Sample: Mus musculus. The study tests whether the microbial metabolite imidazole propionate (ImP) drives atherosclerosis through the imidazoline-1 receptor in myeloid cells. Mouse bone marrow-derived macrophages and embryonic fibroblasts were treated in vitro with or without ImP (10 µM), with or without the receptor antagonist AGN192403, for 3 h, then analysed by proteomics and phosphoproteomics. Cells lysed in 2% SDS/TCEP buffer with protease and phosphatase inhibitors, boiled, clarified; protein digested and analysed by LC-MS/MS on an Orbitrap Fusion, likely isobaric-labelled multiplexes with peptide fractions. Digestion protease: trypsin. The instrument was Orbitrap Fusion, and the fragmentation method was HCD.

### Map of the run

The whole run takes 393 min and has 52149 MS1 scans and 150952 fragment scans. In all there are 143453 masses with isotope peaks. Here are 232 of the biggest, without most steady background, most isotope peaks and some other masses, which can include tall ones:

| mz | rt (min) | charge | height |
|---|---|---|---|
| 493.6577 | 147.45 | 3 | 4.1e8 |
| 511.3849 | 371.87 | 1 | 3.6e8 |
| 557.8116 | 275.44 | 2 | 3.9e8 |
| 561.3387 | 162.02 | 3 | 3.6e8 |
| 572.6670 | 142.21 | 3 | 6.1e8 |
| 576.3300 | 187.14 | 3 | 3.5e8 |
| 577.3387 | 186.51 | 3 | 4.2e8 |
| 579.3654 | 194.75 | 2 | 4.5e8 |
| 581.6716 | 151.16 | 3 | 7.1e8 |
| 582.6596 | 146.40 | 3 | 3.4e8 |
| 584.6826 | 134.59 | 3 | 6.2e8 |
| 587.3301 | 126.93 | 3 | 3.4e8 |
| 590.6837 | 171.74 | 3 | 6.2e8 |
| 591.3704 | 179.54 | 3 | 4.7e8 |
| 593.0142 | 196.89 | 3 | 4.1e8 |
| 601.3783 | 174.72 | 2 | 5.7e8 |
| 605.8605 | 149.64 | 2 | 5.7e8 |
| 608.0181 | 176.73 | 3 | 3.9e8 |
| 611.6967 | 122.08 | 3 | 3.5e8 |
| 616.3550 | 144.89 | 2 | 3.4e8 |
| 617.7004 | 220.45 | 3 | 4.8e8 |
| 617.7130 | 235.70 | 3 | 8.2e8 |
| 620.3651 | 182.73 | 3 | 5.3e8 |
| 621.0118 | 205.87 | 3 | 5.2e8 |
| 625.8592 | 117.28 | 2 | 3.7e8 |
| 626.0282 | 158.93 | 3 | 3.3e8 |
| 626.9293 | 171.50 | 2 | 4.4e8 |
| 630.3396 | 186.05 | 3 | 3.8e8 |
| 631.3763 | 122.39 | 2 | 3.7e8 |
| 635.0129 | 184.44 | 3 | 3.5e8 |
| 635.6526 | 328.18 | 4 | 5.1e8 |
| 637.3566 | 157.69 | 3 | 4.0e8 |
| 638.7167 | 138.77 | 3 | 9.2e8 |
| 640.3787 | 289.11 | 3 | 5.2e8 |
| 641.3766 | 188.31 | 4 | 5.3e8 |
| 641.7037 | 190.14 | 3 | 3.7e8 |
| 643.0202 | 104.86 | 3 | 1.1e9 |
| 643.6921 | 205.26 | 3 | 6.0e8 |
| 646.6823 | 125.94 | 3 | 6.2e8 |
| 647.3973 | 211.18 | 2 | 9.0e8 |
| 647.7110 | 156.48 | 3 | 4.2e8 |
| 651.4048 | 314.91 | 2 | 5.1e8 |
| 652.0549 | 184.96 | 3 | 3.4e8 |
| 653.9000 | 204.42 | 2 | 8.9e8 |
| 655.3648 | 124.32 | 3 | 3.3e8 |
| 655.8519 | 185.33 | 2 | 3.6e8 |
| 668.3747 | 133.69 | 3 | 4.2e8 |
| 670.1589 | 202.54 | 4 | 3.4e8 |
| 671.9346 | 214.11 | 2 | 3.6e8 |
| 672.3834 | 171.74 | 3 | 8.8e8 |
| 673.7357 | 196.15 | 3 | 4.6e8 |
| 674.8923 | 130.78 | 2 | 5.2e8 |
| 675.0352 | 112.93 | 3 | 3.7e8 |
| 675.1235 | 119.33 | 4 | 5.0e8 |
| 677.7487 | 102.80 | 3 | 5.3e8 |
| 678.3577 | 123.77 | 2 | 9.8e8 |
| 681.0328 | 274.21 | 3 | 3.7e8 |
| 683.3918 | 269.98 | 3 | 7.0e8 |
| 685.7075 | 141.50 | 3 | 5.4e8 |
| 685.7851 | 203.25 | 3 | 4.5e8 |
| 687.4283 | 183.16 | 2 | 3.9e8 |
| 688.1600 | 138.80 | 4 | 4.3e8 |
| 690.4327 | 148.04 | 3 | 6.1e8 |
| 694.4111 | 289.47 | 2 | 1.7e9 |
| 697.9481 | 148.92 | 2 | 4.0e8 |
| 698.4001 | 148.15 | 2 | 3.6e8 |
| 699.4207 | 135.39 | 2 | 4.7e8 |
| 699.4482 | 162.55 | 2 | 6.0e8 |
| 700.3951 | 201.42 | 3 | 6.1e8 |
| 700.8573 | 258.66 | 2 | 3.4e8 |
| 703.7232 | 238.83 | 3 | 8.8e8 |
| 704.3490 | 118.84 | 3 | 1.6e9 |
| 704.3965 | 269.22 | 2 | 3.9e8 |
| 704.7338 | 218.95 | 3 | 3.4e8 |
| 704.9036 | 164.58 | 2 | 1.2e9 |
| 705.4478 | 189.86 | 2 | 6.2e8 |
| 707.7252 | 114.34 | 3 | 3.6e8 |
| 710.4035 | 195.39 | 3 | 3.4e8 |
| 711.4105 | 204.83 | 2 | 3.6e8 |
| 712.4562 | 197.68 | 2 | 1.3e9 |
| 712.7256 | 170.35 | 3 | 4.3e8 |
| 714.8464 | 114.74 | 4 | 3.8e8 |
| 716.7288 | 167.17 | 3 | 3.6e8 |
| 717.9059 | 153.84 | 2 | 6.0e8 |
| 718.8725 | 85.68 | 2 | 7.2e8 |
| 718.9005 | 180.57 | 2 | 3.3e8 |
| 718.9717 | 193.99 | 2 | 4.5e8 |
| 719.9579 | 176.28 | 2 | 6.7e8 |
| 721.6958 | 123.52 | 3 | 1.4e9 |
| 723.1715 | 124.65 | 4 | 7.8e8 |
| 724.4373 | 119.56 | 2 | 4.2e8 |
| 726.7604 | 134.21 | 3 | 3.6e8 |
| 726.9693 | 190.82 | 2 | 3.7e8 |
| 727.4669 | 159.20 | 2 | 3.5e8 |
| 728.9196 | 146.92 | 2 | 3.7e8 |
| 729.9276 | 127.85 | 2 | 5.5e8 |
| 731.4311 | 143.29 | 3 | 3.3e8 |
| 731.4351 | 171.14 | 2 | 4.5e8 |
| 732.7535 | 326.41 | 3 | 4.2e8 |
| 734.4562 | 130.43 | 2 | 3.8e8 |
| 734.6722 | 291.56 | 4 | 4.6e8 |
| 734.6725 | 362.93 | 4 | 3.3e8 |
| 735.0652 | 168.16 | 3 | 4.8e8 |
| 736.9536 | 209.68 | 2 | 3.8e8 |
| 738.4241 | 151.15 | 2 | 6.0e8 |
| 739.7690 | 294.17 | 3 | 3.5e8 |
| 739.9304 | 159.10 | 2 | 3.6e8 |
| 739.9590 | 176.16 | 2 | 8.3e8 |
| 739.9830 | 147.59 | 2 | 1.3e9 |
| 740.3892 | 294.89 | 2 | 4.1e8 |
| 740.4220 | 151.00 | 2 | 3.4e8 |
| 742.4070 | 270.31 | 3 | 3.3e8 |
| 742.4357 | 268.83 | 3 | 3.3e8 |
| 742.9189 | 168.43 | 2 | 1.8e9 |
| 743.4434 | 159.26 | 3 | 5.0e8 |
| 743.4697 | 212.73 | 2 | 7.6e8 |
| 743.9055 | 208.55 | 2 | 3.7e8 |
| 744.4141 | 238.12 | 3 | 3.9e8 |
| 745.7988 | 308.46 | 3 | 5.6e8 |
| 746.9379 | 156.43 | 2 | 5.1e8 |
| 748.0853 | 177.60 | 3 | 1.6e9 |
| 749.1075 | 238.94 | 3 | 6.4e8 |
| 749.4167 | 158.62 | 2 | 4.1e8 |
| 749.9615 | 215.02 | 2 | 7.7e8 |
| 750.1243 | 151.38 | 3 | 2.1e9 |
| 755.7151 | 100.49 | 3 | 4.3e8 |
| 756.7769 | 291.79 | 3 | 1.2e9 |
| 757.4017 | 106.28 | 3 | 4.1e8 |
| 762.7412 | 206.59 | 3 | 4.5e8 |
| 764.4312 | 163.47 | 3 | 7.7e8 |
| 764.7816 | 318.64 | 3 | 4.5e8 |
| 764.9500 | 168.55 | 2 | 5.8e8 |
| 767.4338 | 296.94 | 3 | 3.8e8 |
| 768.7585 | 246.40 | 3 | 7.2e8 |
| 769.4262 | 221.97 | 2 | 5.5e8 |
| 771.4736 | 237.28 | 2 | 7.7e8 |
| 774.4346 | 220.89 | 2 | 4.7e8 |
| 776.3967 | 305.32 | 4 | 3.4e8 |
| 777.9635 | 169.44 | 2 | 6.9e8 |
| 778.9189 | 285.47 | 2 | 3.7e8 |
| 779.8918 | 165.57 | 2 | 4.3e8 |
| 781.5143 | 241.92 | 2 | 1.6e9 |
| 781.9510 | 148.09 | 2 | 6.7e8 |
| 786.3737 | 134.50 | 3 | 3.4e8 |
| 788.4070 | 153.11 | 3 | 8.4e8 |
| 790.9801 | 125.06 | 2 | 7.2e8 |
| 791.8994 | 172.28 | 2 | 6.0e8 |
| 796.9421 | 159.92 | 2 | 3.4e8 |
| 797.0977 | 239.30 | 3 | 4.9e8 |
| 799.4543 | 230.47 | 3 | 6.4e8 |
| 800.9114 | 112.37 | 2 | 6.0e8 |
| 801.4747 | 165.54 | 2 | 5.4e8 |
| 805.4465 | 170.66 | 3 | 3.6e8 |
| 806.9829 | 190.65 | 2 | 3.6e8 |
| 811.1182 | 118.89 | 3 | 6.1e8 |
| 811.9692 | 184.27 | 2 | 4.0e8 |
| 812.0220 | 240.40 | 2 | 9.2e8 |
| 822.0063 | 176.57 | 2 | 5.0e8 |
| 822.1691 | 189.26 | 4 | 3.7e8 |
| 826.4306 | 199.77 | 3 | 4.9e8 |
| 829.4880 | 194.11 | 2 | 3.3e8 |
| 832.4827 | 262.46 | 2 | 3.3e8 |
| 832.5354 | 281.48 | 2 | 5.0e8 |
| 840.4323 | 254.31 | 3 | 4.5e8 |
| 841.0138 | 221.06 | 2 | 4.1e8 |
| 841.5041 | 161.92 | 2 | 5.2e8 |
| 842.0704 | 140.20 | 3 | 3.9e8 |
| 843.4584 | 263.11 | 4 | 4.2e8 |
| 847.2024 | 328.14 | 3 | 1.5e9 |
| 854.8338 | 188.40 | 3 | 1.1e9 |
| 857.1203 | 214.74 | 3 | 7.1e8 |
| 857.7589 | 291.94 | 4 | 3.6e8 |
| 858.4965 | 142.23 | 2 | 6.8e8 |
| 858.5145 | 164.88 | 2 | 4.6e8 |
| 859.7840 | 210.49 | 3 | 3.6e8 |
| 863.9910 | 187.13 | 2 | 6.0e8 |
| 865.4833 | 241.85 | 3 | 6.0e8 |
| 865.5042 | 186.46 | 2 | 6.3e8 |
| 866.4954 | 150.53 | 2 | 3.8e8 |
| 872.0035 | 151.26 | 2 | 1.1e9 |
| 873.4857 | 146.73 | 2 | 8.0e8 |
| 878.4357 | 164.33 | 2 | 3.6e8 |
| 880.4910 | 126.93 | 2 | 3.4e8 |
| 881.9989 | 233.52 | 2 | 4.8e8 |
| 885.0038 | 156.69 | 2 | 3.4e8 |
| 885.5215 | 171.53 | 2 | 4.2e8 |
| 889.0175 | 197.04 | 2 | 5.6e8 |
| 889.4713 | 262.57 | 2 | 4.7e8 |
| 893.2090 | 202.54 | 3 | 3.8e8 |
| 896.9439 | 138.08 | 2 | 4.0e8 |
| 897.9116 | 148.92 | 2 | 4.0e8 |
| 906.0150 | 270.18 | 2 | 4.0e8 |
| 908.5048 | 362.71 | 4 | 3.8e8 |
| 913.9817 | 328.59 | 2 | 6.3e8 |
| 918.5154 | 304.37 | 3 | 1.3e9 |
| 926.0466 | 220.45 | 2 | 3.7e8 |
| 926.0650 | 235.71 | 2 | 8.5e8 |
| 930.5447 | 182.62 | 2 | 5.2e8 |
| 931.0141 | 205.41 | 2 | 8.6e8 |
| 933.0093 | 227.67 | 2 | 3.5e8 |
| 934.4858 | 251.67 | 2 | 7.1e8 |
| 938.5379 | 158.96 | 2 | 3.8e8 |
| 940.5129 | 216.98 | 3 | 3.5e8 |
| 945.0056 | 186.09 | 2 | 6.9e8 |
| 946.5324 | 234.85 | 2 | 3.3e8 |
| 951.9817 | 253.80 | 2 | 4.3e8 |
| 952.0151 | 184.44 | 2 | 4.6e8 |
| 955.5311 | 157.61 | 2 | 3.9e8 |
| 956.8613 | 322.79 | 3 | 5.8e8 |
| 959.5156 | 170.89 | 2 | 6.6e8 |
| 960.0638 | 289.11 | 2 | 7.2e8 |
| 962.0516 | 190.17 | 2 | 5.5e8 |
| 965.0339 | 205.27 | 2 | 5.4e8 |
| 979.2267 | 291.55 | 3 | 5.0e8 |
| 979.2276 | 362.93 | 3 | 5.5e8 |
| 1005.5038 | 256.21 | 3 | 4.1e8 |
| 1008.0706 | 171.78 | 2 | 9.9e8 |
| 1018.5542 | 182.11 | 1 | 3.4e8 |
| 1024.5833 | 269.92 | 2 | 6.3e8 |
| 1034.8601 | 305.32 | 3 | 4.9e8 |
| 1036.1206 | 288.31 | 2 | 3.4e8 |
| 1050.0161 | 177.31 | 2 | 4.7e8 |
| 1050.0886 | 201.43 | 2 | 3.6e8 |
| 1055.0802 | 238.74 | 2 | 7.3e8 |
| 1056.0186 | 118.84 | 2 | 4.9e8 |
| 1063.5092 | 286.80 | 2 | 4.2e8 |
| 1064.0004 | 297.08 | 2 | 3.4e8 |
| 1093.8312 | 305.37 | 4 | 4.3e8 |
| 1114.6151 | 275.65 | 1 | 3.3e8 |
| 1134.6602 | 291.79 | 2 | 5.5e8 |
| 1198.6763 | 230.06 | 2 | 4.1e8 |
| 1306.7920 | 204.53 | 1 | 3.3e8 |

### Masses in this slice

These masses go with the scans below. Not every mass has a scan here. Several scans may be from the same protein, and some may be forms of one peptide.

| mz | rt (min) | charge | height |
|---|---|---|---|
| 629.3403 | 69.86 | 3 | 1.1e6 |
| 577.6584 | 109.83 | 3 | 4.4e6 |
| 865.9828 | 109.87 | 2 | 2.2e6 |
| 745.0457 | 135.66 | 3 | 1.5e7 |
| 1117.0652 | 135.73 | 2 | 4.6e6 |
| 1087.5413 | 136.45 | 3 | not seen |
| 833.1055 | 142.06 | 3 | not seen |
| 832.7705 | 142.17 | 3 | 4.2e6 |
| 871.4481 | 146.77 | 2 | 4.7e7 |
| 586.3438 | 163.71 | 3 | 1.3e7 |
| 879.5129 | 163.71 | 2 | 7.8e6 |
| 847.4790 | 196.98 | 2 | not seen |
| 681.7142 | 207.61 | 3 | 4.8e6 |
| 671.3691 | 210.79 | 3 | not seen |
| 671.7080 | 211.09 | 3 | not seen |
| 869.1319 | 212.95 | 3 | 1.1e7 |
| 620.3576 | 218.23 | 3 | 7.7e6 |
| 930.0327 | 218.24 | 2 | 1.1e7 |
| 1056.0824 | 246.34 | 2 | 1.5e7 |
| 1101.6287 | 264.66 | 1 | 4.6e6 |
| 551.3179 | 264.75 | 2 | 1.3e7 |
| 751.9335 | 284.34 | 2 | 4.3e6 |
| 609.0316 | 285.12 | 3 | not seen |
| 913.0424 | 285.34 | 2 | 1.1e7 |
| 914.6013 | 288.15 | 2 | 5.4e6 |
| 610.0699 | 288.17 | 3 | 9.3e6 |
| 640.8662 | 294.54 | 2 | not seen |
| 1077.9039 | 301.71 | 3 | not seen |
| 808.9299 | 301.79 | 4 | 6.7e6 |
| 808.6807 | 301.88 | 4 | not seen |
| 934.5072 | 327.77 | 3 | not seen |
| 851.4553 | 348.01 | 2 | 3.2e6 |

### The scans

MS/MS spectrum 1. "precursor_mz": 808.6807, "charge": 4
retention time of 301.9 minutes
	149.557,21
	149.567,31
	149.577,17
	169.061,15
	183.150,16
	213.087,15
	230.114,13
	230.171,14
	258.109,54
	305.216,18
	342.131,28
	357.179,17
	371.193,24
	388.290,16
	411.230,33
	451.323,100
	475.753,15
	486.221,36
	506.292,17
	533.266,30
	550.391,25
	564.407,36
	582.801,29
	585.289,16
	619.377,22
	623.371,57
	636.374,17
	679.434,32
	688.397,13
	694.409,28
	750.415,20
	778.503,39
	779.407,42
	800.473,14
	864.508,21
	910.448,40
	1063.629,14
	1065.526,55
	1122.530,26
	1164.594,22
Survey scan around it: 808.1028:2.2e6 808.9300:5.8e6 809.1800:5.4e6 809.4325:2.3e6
What each peak is: 451.323 is y1; 623.371 is y3; 779.407 is b4; 910.448 is b5; 486.221 is int. EDIQ; 342.131 is int. PED; 694.409 is y4; 1122.530 is b7; 619.377 is b3; 864.508 is y6; 750.415 is y12-H2O^2+; 305.216 is cleaved tag; 506.292 is b2; 357.179 is int. DIQ
Assignment: (+304.21)-SNIC(+57.02)MPDPLLTPAPEDIQAGLAGDK(+304.21)
P(correct): 90%
From: Processing of 1, ribonuclease P/MRP family, (S. cerevisiae) (Pop1, Q8K205)
Likely co-fragmented peptide: (+304.21)-MSINAEDVVVGDLVEVK(+304.21) [z=3] - 550.391 is y2; 636.374 is b3; 679.434 is y3; 778.503 is y4; 1063.629 is y7; 1065.526 is b7; 1164.594 is b8

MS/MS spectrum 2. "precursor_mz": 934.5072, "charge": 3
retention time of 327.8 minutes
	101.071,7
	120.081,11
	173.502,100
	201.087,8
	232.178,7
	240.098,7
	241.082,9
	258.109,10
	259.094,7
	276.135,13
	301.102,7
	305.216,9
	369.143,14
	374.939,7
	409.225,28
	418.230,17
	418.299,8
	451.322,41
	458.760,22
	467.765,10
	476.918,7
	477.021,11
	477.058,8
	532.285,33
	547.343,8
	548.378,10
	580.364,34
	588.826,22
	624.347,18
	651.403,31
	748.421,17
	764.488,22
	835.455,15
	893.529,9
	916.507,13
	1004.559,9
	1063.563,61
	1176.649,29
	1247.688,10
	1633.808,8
What each peak is: nothing assigned
Assignment: unidentified

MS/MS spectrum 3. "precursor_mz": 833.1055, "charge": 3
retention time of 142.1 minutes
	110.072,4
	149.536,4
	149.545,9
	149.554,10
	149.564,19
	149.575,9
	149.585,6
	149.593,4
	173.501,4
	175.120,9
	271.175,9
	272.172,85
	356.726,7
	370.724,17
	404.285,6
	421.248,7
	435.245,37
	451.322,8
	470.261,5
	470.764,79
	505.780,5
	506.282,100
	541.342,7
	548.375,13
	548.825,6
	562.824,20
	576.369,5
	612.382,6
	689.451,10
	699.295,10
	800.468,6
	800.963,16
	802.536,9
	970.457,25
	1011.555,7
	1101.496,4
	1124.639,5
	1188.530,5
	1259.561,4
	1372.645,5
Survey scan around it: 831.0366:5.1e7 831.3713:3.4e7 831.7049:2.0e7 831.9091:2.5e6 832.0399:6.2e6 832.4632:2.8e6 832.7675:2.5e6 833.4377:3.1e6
What each peak is: 506.282 is b7^2+; 272.172 is y2; 470.764 is b6^2+; 435.245 is b5^2+; 970.457 is y9; 562.824 is b8^2+; 370.724 is b4^2+; 175.120 is y1; 271.175 is b2^2+; 541.342 is b2; 1011.555 is b7; 612.382 is b3; 404.285 is b1; 1124.639 is b8; 1188.530 is y11; 1372.645 is y13; 1101.496 is y10; 110.072 is imm. H; 1259.561 is y12
Assignment: (+304.21)-VHAQEAAIIASMPGAQETDPR with an M+1 precursor
P(correct): 99%
From: Processing of 1, ribonuclease P/MRP family, (S. cerevisiae) (Pop1, Q8K205)

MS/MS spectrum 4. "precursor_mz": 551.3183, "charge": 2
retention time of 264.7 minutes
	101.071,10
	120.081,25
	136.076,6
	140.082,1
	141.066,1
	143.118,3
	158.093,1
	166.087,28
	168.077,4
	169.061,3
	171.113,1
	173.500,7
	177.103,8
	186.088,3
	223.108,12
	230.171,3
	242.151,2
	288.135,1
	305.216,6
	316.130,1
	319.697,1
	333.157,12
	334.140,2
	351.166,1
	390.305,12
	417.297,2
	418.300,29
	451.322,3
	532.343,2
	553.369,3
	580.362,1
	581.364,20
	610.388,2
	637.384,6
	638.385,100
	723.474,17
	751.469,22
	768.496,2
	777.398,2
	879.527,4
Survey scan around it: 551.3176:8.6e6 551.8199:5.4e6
What each peak is: 638.385 is b3; 418.300 is b1; 166.087 is y1; 120.081 is imm. F; 751.469 is b4; 581.364 is b2; 723.474 is a4; 390.305 is a1; 333.157 is y3-H2O; 223.108 is y2; 101.071 is imm. Q; 305.216 is cleaved tag; 136.076 is imm. Y; 879.527 is b5; 186.088 is int. QG; 553.369 is a2; 143.118 is int. GI-CO; 334.140 is y3-NH3; 610.388 is a3; 242.151 is int. IQ; 351.166 is y3; 171.113 is int. GI; 158.093 is int. QG-CO
Assignment: (+304.21)-LYGIQGF
P(correct): 99%
From: GrpE protein homolog 1, mitochondrial (Grpel1, Q99LP6)

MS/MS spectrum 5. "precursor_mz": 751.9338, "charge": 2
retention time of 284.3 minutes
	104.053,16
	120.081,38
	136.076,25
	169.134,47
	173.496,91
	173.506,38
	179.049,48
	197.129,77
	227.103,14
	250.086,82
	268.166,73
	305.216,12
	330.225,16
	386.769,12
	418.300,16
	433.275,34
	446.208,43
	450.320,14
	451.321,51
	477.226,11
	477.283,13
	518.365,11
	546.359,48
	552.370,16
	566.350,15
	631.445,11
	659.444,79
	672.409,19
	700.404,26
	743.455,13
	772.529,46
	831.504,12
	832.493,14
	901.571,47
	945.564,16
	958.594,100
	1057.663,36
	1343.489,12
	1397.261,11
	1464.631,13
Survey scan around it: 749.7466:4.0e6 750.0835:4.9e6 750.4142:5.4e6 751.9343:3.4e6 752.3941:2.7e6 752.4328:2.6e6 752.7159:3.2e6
What each peak is: 958.594 is b6; 250.086 is y2; 659.444 is b3; 197.129 is int. VP; 268.166 is int. PVA; 546.359 is b2; 179.049 is y1; 169.134 is int. VP-CO; 901.571 is b5; 772.529 is b4; 446.208 is y4; 1057.663 is b7; 433.275 is b1; 305.216 is cleaved tag; 518.365 is a2; 631.445 is a3
Assignment: (+304.21)-QLLLEGVPVAC(+57.02)
P(correct): 99%
From: Processing of 1, ribonuclease P/MRP family, (S. cerevisiae) (Pop1, Q8K205)

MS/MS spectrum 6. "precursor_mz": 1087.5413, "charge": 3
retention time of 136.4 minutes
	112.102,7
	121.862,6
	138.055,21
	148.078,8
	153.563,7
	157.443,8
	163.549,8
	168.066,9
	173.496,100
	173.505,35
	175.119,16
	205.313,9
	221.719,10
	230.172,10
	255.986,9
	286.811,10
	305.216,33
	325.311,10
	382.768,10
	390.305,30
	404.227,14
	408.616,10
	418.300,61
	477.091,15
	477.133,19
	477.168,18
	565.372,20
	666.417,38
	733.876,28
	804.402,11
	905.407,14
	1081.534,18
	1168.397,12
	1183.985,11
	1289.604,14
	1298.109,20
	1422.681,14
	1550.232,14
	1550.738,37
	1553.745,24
What each peak is: 418.300 is b1; 666.417 is b3; 305.216 is cleaved tag; 390.305 is a1; 733.876 is y10^2+; 1298.109 is y20^2+; 565.372 is b2; 1081.534 is precursor-H2O^3+; 175.119 is y1; 905.407 is y8; 1289.604 is y20-NH3^2+; 404.227 is y4
Assignment: (+304.21)-LFTPTNSQVEEEDK(+304.21)EEEENATGR
P(correct): 90%
From: Rab11 family-interacting protein 5 (Rab11fip5, Q6ZQ33)

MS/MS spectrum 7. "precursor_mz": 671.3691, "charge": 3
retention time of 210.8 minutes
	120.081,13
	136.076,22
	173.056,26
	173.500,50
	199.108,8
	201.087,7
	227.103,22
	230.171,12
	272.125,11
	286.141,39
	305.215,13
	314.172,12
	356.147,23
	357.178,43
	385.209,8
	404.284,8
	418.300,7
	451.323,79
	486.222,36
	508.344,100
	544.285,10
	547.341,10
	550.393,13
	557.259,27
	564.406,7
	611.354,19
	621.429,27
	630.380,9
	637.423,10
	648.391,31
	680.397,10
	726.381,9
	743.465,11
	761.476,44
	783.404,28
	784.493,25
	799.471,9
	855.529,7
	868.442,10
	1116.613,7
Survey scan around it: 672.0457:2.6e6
What each peak is: 451.323 is y1; 761.476 is b4; 286.141 is int. LGD; 648.391 is b3; 783.404 is y4; 356.147 is int. PEE; 611.354 is y2; 305.215 is cleaved tag; 743.465 is b4-H2O; 547.341 is b2; 726.381 is y3; 630.380 is b3-H2O; 1116.613 is b7; 418.300 is b1
Assignment: (+304.21)-LETLPEELGDC(+57.02)K(+304.21)
P(correct): 99%
From: Volume-regulated anion channel subunit LRRC8E (Lrrc8e, Q66JT1)

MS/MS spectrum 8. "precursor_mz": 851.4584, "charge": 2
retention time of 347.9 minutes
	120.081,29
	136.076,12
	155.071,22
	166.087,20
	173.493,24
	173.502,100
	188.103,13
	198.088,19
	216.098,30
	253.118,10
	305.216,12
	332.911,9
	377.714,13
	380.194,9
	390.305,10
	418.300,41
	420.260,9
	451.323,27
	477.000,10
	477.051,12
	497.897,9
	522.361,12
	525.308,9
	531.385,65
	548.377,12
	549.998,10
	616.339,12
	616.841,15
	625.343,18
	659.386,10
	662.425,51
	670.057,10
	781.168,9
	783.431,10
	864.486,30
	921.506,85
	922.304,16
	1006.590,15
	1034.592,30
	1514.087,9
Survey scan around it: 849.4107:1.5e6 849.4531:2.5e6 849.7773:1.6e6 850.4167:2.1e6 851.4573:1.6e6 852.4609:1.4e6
What each peak is: 921.506 is b6; 531.385 is b2; 662.425 is b3; 418.300 is b1; 216.098 is int. NT; 864.486 is b5; 1034.592 is b7; 120.081 is imm. F; 166.087 is y1; 198.088 is int. NT-H2O; 1006.590 is a7; 188.103 is int. NT-CO; 305.216 is cleaved tag; 253.118 is y2; 390.305 is a1
Assignment: (+304.21)-LLMSDGLNTLSSF
P(correct): 99%
From: Replication protein A 70 kDa DNA-binding subunit (Rpa1, Q8VEE4)

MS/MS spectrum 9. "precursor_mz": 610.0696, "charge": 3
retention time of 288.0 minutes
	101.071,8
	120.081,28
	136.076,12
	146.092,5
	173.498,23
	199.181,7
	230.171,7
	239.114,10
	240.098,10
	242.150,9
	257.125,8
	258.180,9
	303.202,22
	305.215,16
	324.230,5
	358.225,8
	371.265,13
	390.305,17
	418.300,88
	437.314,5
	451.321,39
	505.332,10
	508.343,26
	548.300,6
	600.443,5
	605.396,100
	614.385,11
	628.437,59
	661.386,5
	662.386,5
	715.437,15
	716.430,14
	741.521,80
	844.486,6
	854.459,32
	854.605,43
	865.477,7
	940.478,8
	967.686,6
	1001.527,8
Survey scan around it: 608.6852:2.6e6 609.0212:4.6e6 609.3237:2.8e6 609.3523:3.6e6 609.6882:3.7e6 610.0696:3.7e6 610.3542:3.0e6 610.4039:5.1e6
What each peak is: 605.396 is y3; 418.300 is b1; 741.521 is b4; 628.437 is b3; 854.605 is b5; 451.321 is y1; 508.343 is y2; 303.202 is y3^2+; 390.305 is a1; 305.215 is cleaved tag; 716.430 is y4-NH3; 242.150 is int. IQ; 257.125 is int. QQ; 101.071 is imm. Q; 967.686 is b6; 844.486 is y5-NH3; 600.443 is a3; 324.230 is int. PIL; 437.314 is int. PILL
Assignment: (+304.21)-IPILLIQQPGK(+304.21)
P(correct): 99%
From: Processing of 1, ribonuclease P/MRP family, (S. cerevisiae) (Pop1, Q8K205)

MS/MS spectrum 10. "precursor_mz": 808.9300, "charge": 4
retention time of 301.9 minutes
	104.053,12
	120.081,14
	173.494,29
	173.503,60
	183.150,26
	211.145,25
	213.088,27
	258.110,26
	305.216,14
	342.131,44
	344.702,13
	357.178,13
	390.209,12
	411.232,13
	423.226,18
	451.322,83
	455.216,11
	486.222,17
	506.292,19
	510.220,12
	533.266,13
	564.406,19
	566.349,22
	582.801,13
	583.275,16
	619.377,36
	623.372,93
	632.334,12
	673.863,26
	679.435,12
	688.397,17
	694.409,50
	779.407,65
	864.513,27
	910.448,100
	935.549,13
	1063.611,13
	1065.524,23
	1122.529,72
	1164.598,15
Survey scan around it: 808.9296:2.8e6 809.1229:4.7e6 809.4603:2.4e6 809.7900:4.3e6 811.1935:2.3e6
What each peak is: 910.448 is b5; 623.372 is y3; 451.322 is y1; 1122.529 is b7; 779.407 is b4; 694.409 is y4; 342.131 is int. PED; 619.377 is b3; 213.088 is int. PD; 864.513 is y6; 183.150 is int. PL-CO; 211.145 is int. PL; 566.349 is y2; 506.292 is b2; 423.226 is int. PDPL; 486.222 is int. EDIQ; 583.275 is int. PEDIQ; 305.216 is cleaved tag; 357.178 is int. DIQ; 935.549 is y7; 1063.611 is y8; 510.220 is int. PAPED; 104.053 is imm. M; 455.216 is int. PEDI
Assignment: (+304.21)-SNIC(+57.02)MPDPLLTPAPEDIQAGLAGDK(+304.21) with an M+1 precursor
P(correct): 99%
From: Processing of 1, ribonuclease P/MRP family, (S. cerevisiae) (Pop1, Q8K205)

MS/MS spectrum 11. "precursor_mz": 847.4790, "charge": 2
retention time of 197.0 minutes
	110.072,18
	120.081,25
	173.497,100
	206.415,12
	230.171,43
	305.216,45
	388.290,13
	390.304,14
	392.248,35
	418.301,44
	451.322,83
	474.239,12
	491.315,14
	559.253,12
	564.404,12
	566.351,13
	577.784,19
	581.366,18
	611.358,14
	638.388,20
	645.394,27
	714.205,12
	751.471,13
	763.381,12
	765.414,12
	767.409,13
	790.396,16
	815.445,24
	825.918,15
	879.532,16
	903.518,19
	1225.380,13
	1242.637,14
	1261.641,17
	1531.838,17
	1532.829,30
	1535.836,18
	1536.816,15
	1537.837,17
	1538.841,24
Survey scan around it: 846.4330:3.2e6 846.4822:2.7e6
Relative to scan 4, this peptide measures about 592.32 Da heavier. Shared peaks include scan 4's b1, b2, b3, b4 and b5. Shifted by that mass: scan 4's y2 to 815.445 (y4 here).
What each peak is: 451.322 is y1; 305.216 is cleaved tag; 418.301 is b1; 120.081 is imm. F; 815.445 is y4; 638.388 is b3; 581.366 is b2; 879.532 is b5; 390.304 is a1; 611.358 is y2; 751.471 is b4
Assignment: (+304.21)-LYGIQGFC(+57.02)K(+304.21)
P(correct): 90%
From: GrpE protein homolog 1, mitochondrial (Grpel1, Q99LP6)

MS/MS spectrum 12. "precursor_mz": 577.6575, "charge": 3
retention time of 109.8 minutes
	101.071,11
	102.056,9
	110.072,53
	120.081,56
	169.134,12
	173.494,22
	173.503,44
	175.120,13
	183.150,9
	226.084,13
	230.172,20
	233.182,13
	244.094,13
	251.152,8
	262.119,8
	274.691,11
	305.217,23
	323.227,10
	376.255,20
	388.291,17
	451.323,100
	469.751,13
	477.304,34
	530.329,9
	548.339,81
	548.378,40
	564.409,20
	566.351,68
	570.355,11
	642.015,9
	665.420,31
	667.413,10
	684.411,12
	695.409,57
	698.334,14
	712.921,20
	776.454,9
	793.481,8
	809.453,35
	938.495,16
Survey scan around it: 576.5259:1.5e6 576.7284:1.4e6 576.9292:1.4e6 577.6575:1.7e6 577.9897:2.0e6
What each peak is: 451.323 is y1; 548.339 is b3; 566.351 is y2; 695.409 is b4; 120.081 is imm. F; 809.453 is b5; 477.304 is b2; 665.420 is y3; 305.217 is cleaved tag; 376.255 is b1; 938.495 is b6; 244.094 is int. NE; 226.084 is int. NE-H2O; 101.071 is imm. Q; 667.413 is a4; 776.454 is y4-NH3; 530.329 is b3-H2O; 102.056 is imm. E; 793.481 is y4; 262.119 is int. FN
Assignment: (+304.21)-ATAFNEQVDK(+304.21)
P(correct): 99%
From: Replication protein A 70 kDa DNA-binding subunit (Rpa1, Q8VEE4)

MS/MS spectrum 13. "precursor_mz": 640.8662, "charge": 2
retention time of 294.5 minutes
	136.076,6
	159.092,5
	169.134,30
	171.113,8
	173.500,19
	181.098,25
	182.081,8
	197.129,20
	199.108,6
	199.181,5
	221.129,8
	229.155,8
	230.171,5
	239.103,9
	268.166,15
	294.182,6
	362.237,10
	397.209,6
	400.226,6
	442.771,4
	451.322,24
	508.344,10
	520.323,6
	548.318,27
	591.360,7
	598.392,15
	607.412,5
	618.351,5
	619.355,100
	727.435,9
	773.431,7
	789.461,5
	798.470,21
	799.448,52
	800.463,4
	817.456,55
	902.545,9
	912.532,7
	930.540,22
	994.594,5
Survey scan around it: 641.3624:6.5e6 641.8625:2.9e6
What each peak is: 451.322 is y1; 798.470 is y4; 598.392 is y2; 727.435 is y3; 994.594 is y6
Assignment: (+42.01)-MIPVAEFK(+304.21)
P(correct): 90%
From: Volume-regulated anion channel subunit LRRC8E (Lrrc8e, Q66JT1)

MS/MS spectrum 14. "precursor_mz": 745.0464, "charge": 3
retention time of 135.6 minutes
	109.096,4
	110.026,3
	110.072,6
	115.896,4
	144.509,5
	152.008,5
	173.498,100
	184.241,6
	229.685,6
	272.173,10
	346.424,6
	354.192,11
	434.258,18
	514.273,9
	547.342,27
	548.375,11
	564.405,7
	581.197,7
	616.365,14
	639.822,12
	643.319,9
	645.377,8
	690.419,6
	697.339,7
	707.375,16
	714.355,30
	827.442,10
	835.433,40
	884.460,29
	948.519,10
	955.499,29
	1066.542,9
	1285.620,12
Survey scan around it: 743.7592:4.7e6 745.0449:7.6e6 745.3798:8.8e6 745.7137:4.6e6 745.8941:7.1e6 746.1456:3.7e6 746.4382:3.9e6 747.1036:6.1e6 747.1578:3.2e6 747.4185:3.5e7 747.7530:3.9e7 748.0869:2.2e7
What each peak is: 835.433 is b4; 714.355 is y6; 955.499 is y9; 884.460 is y8; 547.342 is b2; 434.258 is b1; 707.375 is b3; 1285.620 is y12; 272.173 is y2; 827.442 is y7; 948.519 is b5; 514.273 is y4; 1066.542 is y10-H2O; 643.319 is y5
Assignment: (+304.21)-EIC(+57.02)QLSNEAGIAENQPR
P(correct): 99%
From: Processing of 1, ribonuclease P/MRP family, (S. cerevisiae) (Pop1, Q8K205)

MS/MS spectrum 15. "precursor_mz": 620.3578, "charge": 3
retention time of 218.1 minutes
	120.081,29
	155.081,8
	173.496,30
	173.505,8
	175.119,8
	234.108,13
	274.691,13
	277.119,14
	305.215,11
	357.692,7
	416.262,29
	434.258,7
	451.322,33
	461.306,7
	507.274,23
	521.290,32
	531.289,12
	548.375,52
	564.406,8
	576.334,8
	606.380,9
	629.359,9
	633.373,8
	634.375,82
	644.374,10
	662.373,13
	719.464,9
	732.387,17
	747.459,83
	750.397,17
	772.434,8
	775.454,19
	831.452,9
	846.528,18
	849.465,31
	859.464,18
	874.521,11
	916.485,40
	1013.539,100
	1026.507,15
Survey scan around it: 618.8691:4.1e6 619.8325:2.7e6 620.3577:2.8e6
What each peak is: 1013.539 is y10; 747.459 is b4; 634.375 is b3; 916.485 is y9; 521.290 is b2; 416.262 is y4; 507.274 is y10^2+; 859.464 is y8; 846.528 is b5; 531.289 is y5; 305.215 is cleaved tag; 644.374 is y6; 606.380 is a3; 719.464 is a4; 772.434 is y7; 175.119 is y1; 155.081 is int. PG
Assignment: (+304.21)-SELLVPGSQLDLGAR
P(correct): 99%
From: Processing of 1, ribonuclease P/MRP family, (S. cerevisiae) (Pop1, Q8K205)

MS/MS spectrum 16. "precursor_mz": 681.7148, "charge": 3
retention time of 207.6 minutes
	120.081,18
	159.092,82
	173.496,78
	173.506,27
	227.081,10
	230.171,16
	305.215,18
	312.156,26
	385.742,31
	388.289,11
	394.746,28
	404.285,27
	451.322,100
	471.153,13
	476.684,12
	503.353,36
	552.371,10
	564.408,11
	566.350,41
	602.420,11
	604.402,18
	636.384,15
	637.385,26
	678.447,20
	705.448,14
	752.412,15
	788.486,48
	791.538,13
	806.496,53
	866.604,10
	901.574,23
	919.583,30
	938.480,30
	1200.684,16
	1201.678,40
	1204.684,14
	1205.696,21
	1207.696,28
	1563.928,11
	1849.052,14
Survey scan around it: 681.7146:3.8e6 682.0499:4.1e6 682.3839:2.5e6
What each peak is: 451.322 is y1; 159.092 is imm. W; 806.496 is b5; 788.486 is b5-H2O; 566.350 is y2; 503.353 is b2; 938.480 is y6; 919.583 is b6; 404.285 is b1; 637.385 is y3; 901.574 is b6-H2O; 604.402 is b3; 305.215 is cleaved tag; 752.412 is y4; 705.448 is b4
Assignment: (+304.21)-VVTTTLWGEDADK(+304.21)
P(correct): 99%
From: Replication protein A 70 kDa DNA-binding subunit (Rpa1, Q8VEE4)

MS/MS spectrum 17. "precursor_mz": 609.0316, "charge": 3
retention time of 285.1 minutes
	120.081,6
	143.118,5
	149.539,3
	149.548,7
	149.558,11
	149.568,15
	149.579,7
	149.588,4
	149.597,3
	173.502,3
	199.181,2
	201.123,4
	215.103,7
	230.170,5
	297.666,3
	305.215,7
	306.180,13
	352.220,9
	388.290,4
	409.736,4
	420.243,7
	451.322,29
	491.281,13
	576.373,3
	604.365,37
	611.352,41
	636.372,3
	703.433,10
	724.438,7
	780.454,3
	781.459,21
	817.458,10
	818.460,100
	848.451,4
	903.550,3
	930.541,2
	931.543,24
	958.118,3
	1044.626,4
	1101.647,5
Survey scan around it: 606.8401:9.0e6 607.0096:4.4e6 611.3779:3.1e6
What each peak is: 818.460 is b5; 611.352 is y2; 604.365 is b3; 451.322 is y1; 931.543 is b6; 781.459 is y4; 306.180 is y2^2+; 491.281 is b2; 703.433 is b4; 215.103 is int. VD; 724.438 is y3; 305.215 is cleaved tag; 420.243 is b1; 1101.647 is b8; 1044.626 is b7; 297.666 is y2-NH3^2+; 903.550 is a6; 576.373 is a3
Assignment: (+304.21)-DALVDIIGIC(+57.02)K(+304.21)
P(correct): 99%
From: Replication protein A 70 kDa DNA-binding subunit (Rpa1, Q8VEE4)

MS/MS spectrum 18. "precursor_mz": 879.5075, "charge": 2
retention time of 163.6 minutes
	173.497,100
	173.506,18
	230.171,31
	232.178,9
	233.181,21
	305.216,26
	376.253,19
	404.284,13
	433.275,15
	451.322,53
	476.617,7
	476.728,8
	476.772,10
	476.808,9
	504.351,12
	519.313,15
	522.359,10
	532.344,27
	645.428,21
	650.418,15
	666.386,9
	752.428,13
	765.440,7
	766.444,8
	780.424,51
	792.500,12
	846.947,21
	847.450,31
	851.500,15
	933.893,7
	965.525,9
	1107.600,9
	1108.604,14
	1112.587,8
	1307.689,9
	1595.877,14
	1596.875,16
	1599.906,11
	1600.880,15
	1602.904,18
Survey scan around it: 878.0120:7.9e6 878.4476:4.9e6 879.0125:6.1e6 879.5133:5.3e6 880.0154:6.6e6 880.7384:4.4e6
What each peak is: 451.322 is y1; 532.344 is b3; 305.216 is cleaved tag; 645.428 is b4; 376.253 is b1; 433.275 is b2; 650.418 is y3; 1108.604 is b8 iso1; 792.500 is b5; 504.351 is a3; 522.359 is y2; 1107.600 is b8; 965.525 is y6; 1112.587 is y7; 766.444 is y4 iso1; 765.440 is y4
Assignment: (+304.21)-AGVLFAEDQAK(+304.21) with an M+1 precursor
P(correct): 99%
From: Processing of 1, ribonuclease P/MRP family, (S. cerevisiae) (Pop1, Q8K205)

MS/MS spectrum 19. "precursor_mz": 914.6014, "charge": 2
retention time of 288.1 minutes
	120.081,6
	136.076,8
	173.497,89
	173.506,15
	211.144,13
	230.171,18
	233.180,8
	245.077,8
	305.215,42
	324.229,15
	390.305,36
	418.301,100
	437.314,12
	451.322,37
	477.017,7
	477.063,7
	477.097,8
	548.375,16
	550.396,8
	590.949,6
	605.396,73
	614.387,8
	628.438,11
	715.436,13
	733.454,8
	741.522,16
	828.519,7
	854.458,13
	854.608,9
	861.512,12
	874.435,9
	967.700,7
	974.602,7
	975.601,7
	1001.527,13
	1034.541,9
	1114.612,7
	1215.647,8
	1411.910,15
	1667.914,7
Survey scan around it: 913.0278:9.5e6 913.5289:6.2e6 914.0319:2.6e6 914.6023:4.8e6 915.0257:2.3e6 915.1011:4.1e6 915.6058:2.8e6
The same neutral mass as scan 9, in a different charge state and at about the same time. Shared peaks include that scan's b1, b3, b4, b5, b6, y1 and y3.
What each peak is: 418.301 is b1; 605.396 is y3; 305.215 is cleaved tag; 451.322 is y1; 390.305 is a1; 741.522 is b4; 324.229 is int. PIL; 211.144 is int. PI; 861.512 is y5; 437.314 is int. PILL; 628.438 is b3; 854.608 is b5; 733.454 is y4; 550.396 is int. PILLI; 975.601 is y6 iso1; 974.602 is y6; 967.700 is b6
Assignment: (+304.21)-IPILLIQQPGK(+304.21)
P(correct): 99%
From: Processing of 1, ribonuclease P/MRP family, (S. cerevisiae) (Pop1, Q8K205)

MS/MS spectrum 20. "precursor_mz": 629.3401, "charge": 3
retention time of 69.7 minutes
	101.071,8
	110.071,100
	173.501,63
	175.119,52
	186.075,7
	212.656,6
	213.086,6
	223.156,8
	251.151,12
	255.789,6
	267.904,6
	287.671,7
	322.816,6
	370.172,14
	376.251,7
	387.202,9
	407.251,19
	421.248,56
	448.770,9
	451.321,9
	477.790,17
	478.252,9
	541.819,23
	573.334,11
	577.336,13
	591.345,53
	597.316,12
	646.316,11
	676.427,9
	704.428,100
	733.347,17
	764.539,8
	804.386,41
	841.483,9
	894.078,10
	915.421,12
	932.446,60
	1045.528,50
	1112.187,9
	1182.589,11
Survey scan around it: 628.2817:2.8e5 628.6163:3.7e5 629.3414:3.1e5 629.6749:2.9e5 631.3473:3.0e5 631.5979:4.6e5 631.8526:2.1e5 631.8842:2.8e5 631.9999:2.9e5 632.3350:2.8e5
What each peak is: 704.428 is b4; 110.071 is imm. H; 932.446 is y9; 421.248 is b5^2+; 591.345 is b3; 175.119 is y1; 1045.528 is y10; 804.386 is y8; 541.819 is b7^2+; 477.790 is b6^2+; 733.347 is y7; 370.172 is y3-NH3; 577.336 is b8^2+; 915.421 is y9-NH3; 251.151 is int. LH; 646.316 is y6; 1182.589 is y11; 573.334 is b3-H2O; 387.202 is y3; 841.483 is b5; 101.071 is imm. Q; 223.156 is int. LH-CO; 376.251 is b1; 213.086 is int. PD
Assignment: (+304.21)-ASQLHLQASASTPDR
P(correct): 99%
From: Rab11 family-interacting protein 5 (Rab11fip5, Q6ZQ33)

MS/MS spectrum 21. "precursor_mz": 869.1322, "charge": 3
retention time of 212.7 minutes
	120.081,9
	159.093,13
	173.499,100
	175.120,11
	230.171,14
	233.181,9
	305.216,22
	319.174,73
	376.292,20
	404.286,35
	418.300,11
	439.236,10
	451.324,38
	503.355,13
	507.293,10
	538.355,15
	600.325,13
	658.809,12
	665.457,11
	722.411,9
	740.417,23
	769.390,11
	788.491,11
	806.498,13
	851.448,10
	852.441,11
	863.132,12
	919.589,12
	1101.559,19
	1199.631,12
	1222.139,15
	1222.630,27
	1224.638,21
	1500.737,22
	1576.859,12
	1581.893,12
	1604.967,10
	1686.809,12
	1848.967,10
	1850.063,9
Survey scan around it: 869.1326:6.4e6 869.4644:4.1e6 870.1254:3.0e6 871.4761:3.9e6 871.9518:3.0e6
Compared with scan 16, this peptide measures about 562.25 Da heavier. Recurring here: scan 16's b1, b2, b5 and b6. Moved by the same mass: that scan's y3 to 1199.631 (y8 here), y6 to 1500.737 (y11 here).
What each peak is: 319.174 is y3; 404.286 is b1; 1500.737 is y11; 305.216 is cleaved tag; 376.292 is a1; 1101.559 is y17^2+; 159.093 is imm. W; 503.355 is b2; 600.325 is y8^2+; 806.498 is b5; 1199.631 is y8; 863.132 is precursor-H2O^3+; 919.589 is b6; 1686.809 is y12; 175.120 is y1; 788.491 is b5-H2O; 507.293 is y6^2+; 120.081 is imm. F
Assignment: (+304.21)-VVTTTLWGEDADK(+304.21)FDGSR
P(correct): 99%
From: Replication protein A 70 kDa DNA-binding subunit (Rpa1, Q8VEE4)

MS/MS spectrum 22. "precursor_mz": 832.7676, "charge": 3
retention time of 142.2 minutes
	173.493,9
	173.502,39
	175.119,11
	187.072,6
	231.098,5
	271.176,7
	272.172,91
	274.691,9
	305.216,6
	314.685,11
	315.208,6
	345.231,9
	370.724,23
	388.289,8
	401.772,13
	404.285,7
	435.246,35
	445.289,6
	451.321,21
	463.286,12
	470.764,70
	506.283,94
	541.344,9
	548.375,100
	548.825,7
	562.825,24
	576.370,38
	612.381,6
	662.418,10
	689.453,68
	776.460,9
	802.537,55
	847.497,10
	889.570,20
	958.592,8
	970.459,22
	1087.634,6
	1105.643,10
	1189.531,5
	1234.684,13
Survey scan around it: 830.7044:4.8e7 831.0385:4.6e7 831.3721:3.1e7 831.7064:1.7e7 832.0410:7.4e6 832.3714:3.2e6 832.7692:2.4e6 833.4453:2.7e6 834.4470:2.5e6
What each peak is: 506.283 is b7^2+; 272.172 is y2; 470.764 is b6^2+; 435.246 is b5^2+; 562.825 is b8^2+; 370.724 is b4^2+; 970.459 is y9; 175.119 is y1; 541.344 is b2; 271.176 is b2^2+; 404.285 is b1; 612.381 is b3; 305.216 is cleaved tag; 231.098 is int. ET
Assignment: (+304.21)-VHAQEAAIIASMPGAQETDPR
P(correct): 99%
From: Processing of 1, ribonuclease P/MRP family, (S. cerevisiae) (Pop1, Q8K205)
Likely co-fragmented peptide: (+304.21)-GTILISSEEGETEANNPK(+304.21) [z=3] - 451.321 is y1; 463.286 is b2; 548.375 is y2; 576.370 is b3; 662.418 is y3; 689.453 is b4; 776.460 is y4; 802.537 is b5; 847.497 is y5; 889.570 is b6; 1105.643 is b8; 1234.684 is b9

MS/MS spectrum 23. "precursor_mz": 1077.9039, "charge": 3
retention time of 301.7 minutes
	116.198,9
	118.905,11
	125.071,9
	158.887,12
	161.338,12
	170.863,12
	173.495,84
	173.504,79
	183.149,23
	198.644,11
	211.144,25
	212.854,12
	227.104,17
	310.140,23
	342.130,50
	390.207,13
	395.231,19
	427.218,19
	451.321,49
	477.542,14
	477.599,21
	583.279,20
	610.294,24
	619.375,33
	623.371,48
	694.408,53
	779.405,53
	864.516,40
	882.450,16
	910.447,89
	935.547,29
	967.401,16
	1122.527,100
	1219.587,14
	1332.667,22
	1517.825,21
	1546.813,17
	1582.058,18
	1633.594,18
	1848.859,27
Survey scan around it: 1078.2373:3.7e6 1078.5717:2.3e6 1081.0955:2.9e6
The same neutral mass as scan 1, in a different charge state and at about the same time. Shared peaks include scan 1's b3, b4, b5, b7, y1, y3, y4 and y6.
What each peak is: 1122.527 is b7; 910.447 is b5; 779.405 is b4; 694.408 is y4; 342.130 is int. PED; 451.321 is y1; 623.371 is y3; 864.516 is y6; 619.375 is b3; 935.547 is y7; 211.144 is int. PL; 310.140 is int. PDP; 183.149 is int. PL-CO; 1332.667 is b9; 1517.825 is y12; 583.279 is int. PEDIQ; 227.104 is int. PE; 882.450 is a5; 1219.587 is b8
Assignment: (+304.21)-SNIC(+57.02)MPDPLLTPAPEDIQAGLAGDK(+304.21)
P(correct): 99%
From: Processing of 1, ribonuclease P/MRP family, (S. cerevisiae) (Pop1, Q8K205)

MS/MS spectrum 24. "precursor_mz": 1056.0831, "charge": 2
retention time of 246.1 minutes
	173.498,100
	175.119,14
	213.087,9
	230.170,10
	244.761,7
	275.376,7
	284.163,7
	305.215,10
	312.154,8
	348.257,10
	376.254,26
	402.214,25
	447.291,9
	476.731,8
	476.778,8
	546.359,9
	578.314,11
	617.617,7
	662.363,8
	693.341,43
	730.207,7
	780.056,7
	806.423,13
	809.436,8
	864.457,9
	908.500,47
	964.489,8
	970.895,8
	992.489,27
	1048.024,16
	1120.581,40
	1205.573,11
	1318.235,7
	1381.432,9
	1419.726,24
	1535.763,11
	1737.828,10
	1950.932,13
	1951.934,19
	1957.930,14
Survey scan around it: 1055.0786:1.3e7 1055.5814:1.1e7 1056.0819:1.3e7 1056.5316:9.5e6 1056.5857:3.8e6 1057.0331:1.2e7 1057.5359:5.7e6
What each peak is: nothing assigned
Assignment: no peptide assigned
Seems to contain ions of: (+304.21)-ASDDLGEPDVFATAPFR [z=2] - 175.119 is y1; 578.314 is b3; 662.363 is y6; 693.341 is b4; 806.423 is b5; 809.436 is y7; 908.500 is y8; 992.489 is b7; 1120.581 is y10; 1419.726 is y13

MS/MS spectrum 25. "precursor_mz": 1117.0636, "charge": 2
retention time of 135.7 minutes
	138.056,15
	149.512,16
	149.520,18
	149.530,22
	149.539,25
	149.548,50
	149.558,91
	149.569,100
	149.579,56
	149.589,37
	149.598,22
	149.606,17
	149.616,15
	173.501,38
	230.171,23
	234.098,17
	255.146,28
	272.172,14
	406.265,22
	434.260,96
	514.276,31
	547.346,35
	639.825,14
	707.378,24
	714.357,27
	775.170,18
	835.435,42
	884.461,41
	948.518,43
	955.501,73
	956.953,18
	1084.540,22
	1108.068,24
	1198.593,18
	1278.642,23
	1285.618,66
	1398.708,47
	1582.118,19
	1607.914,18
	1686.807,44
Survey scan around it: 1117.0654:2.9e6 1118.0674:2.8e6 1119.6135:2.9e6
Same neutral mass as scan 14, at another charge and at about the same time. The peaks in common include that scan's b4, b5, y2, y4, y6, y8, y9 and y12.
What each peak is: 434.260 is b1; 955.501 is y9; 1285.618 is y12; 1398.708 is y13; 1686.807 is y15; 948.518 is b5; 835.435 is b4; 884.461 is y8; 547.346 is b2; 514.276 is y4; 255.146 is y2-NH3; 714.357 is y6; 1108.068 is precursor-H2O^2+; 707.378 is b3; 1278.642 is b8; 406.265 is a1; 1084.540 is y10; 1198.593 is y11; 272.172 is y2
Assignment: (+304.21)-EIC(+57.02)QLSNEAGIAENQPR
P(correct): 99%
From: Processing of 1, ribonuclease P/MRP family, (S. cerevisiae) (Pop1, Q8K205)

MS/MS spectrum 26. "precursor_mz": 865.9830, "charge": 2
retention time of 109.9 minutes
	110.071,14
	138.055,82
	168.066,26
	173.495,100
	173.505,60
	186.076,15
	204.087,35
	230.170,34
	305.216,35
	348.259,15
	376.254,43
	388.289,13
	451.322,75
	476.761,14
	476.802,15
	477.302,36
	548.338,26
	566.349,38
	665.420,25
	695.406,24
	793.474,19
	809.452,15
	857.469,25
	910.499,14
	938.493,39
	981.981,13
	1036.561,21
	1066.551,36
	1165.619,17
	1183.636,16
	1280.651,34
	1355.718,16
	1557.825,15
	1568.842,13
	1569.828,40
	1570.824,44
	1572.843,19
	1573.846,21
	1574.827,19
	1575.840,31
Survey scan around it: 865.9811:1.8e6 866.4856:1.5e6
The same neutral mass as scan 12, in a different charge state and at about the same time. Shared peaks include that scan's b3, b4, b5, b6, y1, y2, y3 and y4.
What each peak is: 451.322 is y1; 376.254 is b1; 938.493 is b6; 566.349 is y2; 477.302 is b2; 1066.551 is b7; 305.216 is cleaved tag; 1280.651 is b9; 548.338 is b3; 665.420 is y3; 857.469 is precursor-NH3^2+; 695.406 is b4; 1036.561 is y6; 793.474 is y4; 1165.619 is b8; 1355.718 is y9; 1183.636 is y7; 348.259 is a1; 809.452 is b5; 910.499 is a6
Assignment: (+304.21)-ATAFNEQVDK(+304.21)
P(correct): 99%
From: Replication protein A 70 kDa DNA-binding subunit (Rpa1, Q8VEE4)

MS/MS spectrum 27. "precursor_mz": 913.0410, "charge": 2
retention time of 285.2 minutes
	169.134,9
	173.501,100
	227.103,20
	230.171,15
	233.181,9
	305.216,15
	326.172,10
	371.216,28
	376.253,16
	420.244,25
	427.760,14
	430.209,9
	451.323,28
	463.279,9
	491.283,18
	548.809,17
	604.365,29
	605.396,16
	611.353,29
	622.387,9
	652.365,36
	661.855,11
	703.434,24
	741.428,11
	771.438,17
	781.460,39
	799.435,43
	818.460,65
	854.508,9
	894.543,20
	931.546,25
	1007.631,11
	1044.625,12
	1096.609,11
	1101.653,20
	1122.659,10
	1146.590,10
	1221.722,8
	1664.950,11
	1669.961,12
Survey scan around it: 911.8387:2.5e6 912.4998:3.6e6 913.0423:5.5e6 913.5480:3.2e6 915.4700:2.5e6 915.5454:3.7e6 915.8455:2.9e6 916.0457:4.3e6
Same neutral mass as scan 17, in a different charge state and at about the same time. Recurring here: scan 17's b4, b5, b6, b7, b8, y1, y2 and y4.
What each peak is: 818.460 is b5; 781.460 is y4; 611.353 is y2; 604.365 is b3; 451.323 is y1; 420.244 is b1; 931.546 is b6; 703.434 is b4; 1101.653 is b8; 894.543 is y5; 491.283 is b2; 305.216 is cleaved tag; 1044.625 is b7; 1007.631 is y6; 1122.659 is y7; 1221.722 is y8
Assignment: (+304.21)-DALVDIIGIC(+57.02)K(+304.21)
P(correct): 99%
From: Replication protein A 70 kDa DNA-binding subunit (Rpa1, Q8VEE4)

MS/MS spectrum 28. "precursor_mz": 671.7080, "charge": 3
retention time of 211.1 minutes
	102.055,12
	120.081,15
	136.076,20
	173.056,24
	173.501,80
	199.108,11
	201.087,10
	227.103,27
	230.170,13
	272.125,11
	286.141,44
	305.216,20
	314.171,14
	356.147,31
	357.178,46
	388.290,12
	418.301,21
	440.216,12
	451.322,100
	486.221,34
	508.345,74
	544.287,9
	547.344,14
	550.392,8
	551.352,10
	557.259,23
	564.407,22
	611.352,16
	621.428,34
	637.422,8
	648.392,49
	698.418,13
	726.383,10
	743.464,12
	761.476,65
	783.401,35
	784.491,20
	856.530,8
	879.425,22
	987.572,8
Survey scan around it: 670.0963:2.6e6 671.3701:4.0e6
What each peak is: 451.322 is y1; 761.476 is b4; 648.392 is b3; 286.141 is int. LGD; 783.401 is y4; 356.147 is int. PEE; 418.301 is b1; 305.216 is cleaved tag; 611.352 is y2; 547.344 is b2; 743.464 is b4-H2O; 102.055 is imm. E; 726.383 is y3; 987.572 is b6
Assignment: (+304.21)-LETLPEELGDC(+57.02)K(+304.21) with an M+1 precursor
P(correct): 90%
From: Volume-regulated anion channel subunit LRRC8E (Lrrc8e, Q66JT1)

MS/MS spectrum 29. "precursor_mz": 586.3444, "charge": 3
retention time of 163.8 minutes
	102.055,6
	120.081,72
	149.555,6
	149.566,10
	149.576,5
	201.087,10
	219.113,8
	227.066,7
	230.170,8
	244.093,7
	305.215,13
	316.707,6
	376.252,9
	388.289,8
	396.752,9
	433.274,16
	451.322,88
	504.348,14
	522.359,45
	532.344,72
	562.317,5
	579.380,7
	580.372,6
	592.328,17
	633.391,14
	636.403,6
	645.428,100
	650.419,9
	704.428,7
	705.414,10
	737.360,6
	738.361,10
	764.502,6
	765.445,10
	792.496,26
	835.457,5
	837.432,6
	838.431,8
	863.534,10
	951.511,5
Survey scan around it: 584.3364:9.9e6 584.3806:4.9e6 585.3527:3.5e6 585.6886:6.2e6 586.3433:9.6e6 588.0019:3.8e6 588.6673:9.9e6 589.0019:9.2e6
What each peak is: 645.428 is b4; 451.322 is y1; 532.344 is b3; 120.081 is imm. F; 522.359 is y2; 792.496 is b5; 433.274 is b2; 504.348 is a3; 633.391 is y3-NH3; 305.215 is cleaved tag; 765.445 is y4; 201.087 is int. AE; 863.534 is b6; 650.419 is y3; 376.252 is b1; 219.113 is int. FA; 244.093 is int. DQ; 102.055 is imm. E; 764.502 is a5
Assignment: (+304.21)-AGVLFAEDQAK(+304.21)
P(correct): 99%
From: Processing of 1, ribonuclease P/MRP family, (S. cerevisiae) (Pop1, Q8K205)

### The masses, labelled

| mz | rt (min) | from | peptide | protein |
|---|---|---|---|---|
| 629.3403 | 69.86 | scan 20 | (+304.21)-ASQLHLQASASTPDR | Rab11fip5 |
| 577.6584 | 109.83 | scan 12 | (+304.21)-ATAFNEQVDK(+304.21) | Rpa1 |
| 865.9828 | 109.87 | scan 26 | (+304.21)-ATAFNEQVDK(+304.21) | Rpa1 |
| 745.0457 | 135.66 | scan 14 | (+304.21)-EIC(+57.02)QLSNEAGIAENQPR | Pop1 |
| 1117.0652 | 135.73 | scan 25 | (+304.21)-EIC(+57.02)QLSNEAGIAENQPR | Pop1 |
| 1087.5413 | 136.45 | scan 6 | (+304.21)-LFTPTNSQVEEEDK(+304.21)EEEENATGR | Rab11fip5 |
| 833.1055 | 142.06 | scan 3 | (+304.21)-VHAQEAAIIASMPGAQETDPR with an M+1 precursor | Pop1 |
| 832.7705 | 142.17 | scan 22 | (+304.21)-VHAQEAAIIASMPGAQETDPR | Pop1 |
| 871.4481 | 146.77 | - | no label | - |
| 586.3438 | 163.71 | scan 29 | (+304.21)-AGVLFAEDQAK(+304.21) | Pop1 |
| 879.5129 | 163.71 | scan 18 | (+304.21)-AGVLFAEDQAK(+304.21) with an M+1 precursor | Pop1 |
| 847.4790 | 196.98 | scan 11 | (+304.21)-LYGIQGFC(+57.02)K(+304.21) | Grpel1 |
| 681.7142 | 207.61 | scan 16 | (+304.21)-VVTTTLWGEDADK(+304.21) | Rpa1 |
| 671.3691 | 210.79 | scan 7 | (+304.21)-LETLPEELGDC(+57.02)K(+304.21) | Lrrc8e |
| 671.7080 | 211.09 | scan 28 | (+304.21)-LETLPEELGDC(+57.02)K(+304.21) with an M+1 precursor | Lrrc8e |
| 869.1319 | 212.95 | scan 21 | (+304.21)-VVTTTLWGEDADK(+304.21)FDGSR | Rpa1 |
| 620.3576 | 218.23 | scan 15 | (+304.21)-SELLVPGSQLDLGAR | Pop1 |
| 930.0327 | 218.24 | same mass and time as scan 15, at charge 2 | (+304.21)-SELLVPGSQLDLGAR | Pop1 |
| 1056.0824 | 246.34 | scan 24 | no label | - |
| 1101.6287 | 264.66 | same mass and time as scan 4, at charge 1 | (+304.21)-LYGIQGF | Grpel1 |
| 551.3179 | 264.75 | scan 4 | (+304.21)-LYGIQGF | Grpel1 |
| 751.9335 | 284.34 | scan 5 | (+304.21)-QLLLEGVPVAC(+57.02) | Pop1 |
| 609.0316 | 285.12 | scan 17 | (+304.21)-DALVDIIGIC(+57.02)K(+304.21) | Rpa1 |
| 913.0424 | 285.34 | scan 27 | (+304.21)-DALVDIIGIC(+57.02)K(+304.21) | Rpa1 |
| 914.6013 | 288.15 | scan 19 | (+304.21)-IPILLIQQPGK(+304.21) | Pop1 |
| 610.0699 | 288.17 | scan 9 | (+304.21)-IPILLIQQPGK(+304.21) | Pop1 |
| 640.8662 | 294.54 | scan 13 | (+42.01)-MIPVAEFK(+304.21) | Lrrc8e |
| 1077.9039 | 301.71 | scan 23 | (+304.21)-SNIC(+57.02)MPDPLLTPAPEDIQAGLAGDK(+304.21) | Pop1 |
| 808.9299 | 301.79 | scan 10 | (+304.21)-SNIC(+57.02)MPDPLLTPAPEDIQAGLAGDK(+304.21) with an M+1 precursor | Pop1 |
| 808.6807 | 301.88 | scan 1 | (+304.21)-SNIC(+57.02)MPDPLLTPAPEDIQAGLAGDK(+304.21) | Pop1 |
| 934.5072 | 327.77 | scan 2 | no label | - |
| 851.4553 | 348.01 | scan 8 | (+304.21)-LLMSDGLNTLSSF | Rpa1 |

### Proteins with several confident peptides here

- Scans 1, 3, 5, 9, 10, 14, 15, 18, 19, 22, 23, 25 and 29: 7 peptides of Processing of 1, ribonuclease P/MRP family, (S. cerevisiae) (Pop1, Q8K205). These scans cover residues 355-379, 568-578, 607-621, 625-635, 698-708, 749-769 and 779-795 of its 1045 residues.
- Scans 4 and 11: 2 peptides of GrpE protein homolog 1, mitochondrial (Grpel1, Q99LP6). These scans cover residues 101-109 of its 217 residues.
- Scans 6 and 20: 2 peptides of Rab11 family-interacting protein 5 (Rab11fip5, Q6ZQ33). These scans cover residues 766-780 and 919-941 of its 1353 residues.
- Scans 7, 13 and 28: 2 peptides of Volume-regulated anion channel subunit LRRC8E (Lrrc8e, Q66JT1). These scans cover residues 1-8 and 756-767 of its 795 residues.
- Scans 8, 12, 16, 17, 21, 26 and 27: 5 peptides of Replication protein A 70 kDa DNA-binding subunit (Rpa1, Q8VEE4). These scans cover residues 44-56, 244-253, 323-333 and 364-381 of its 623 residues.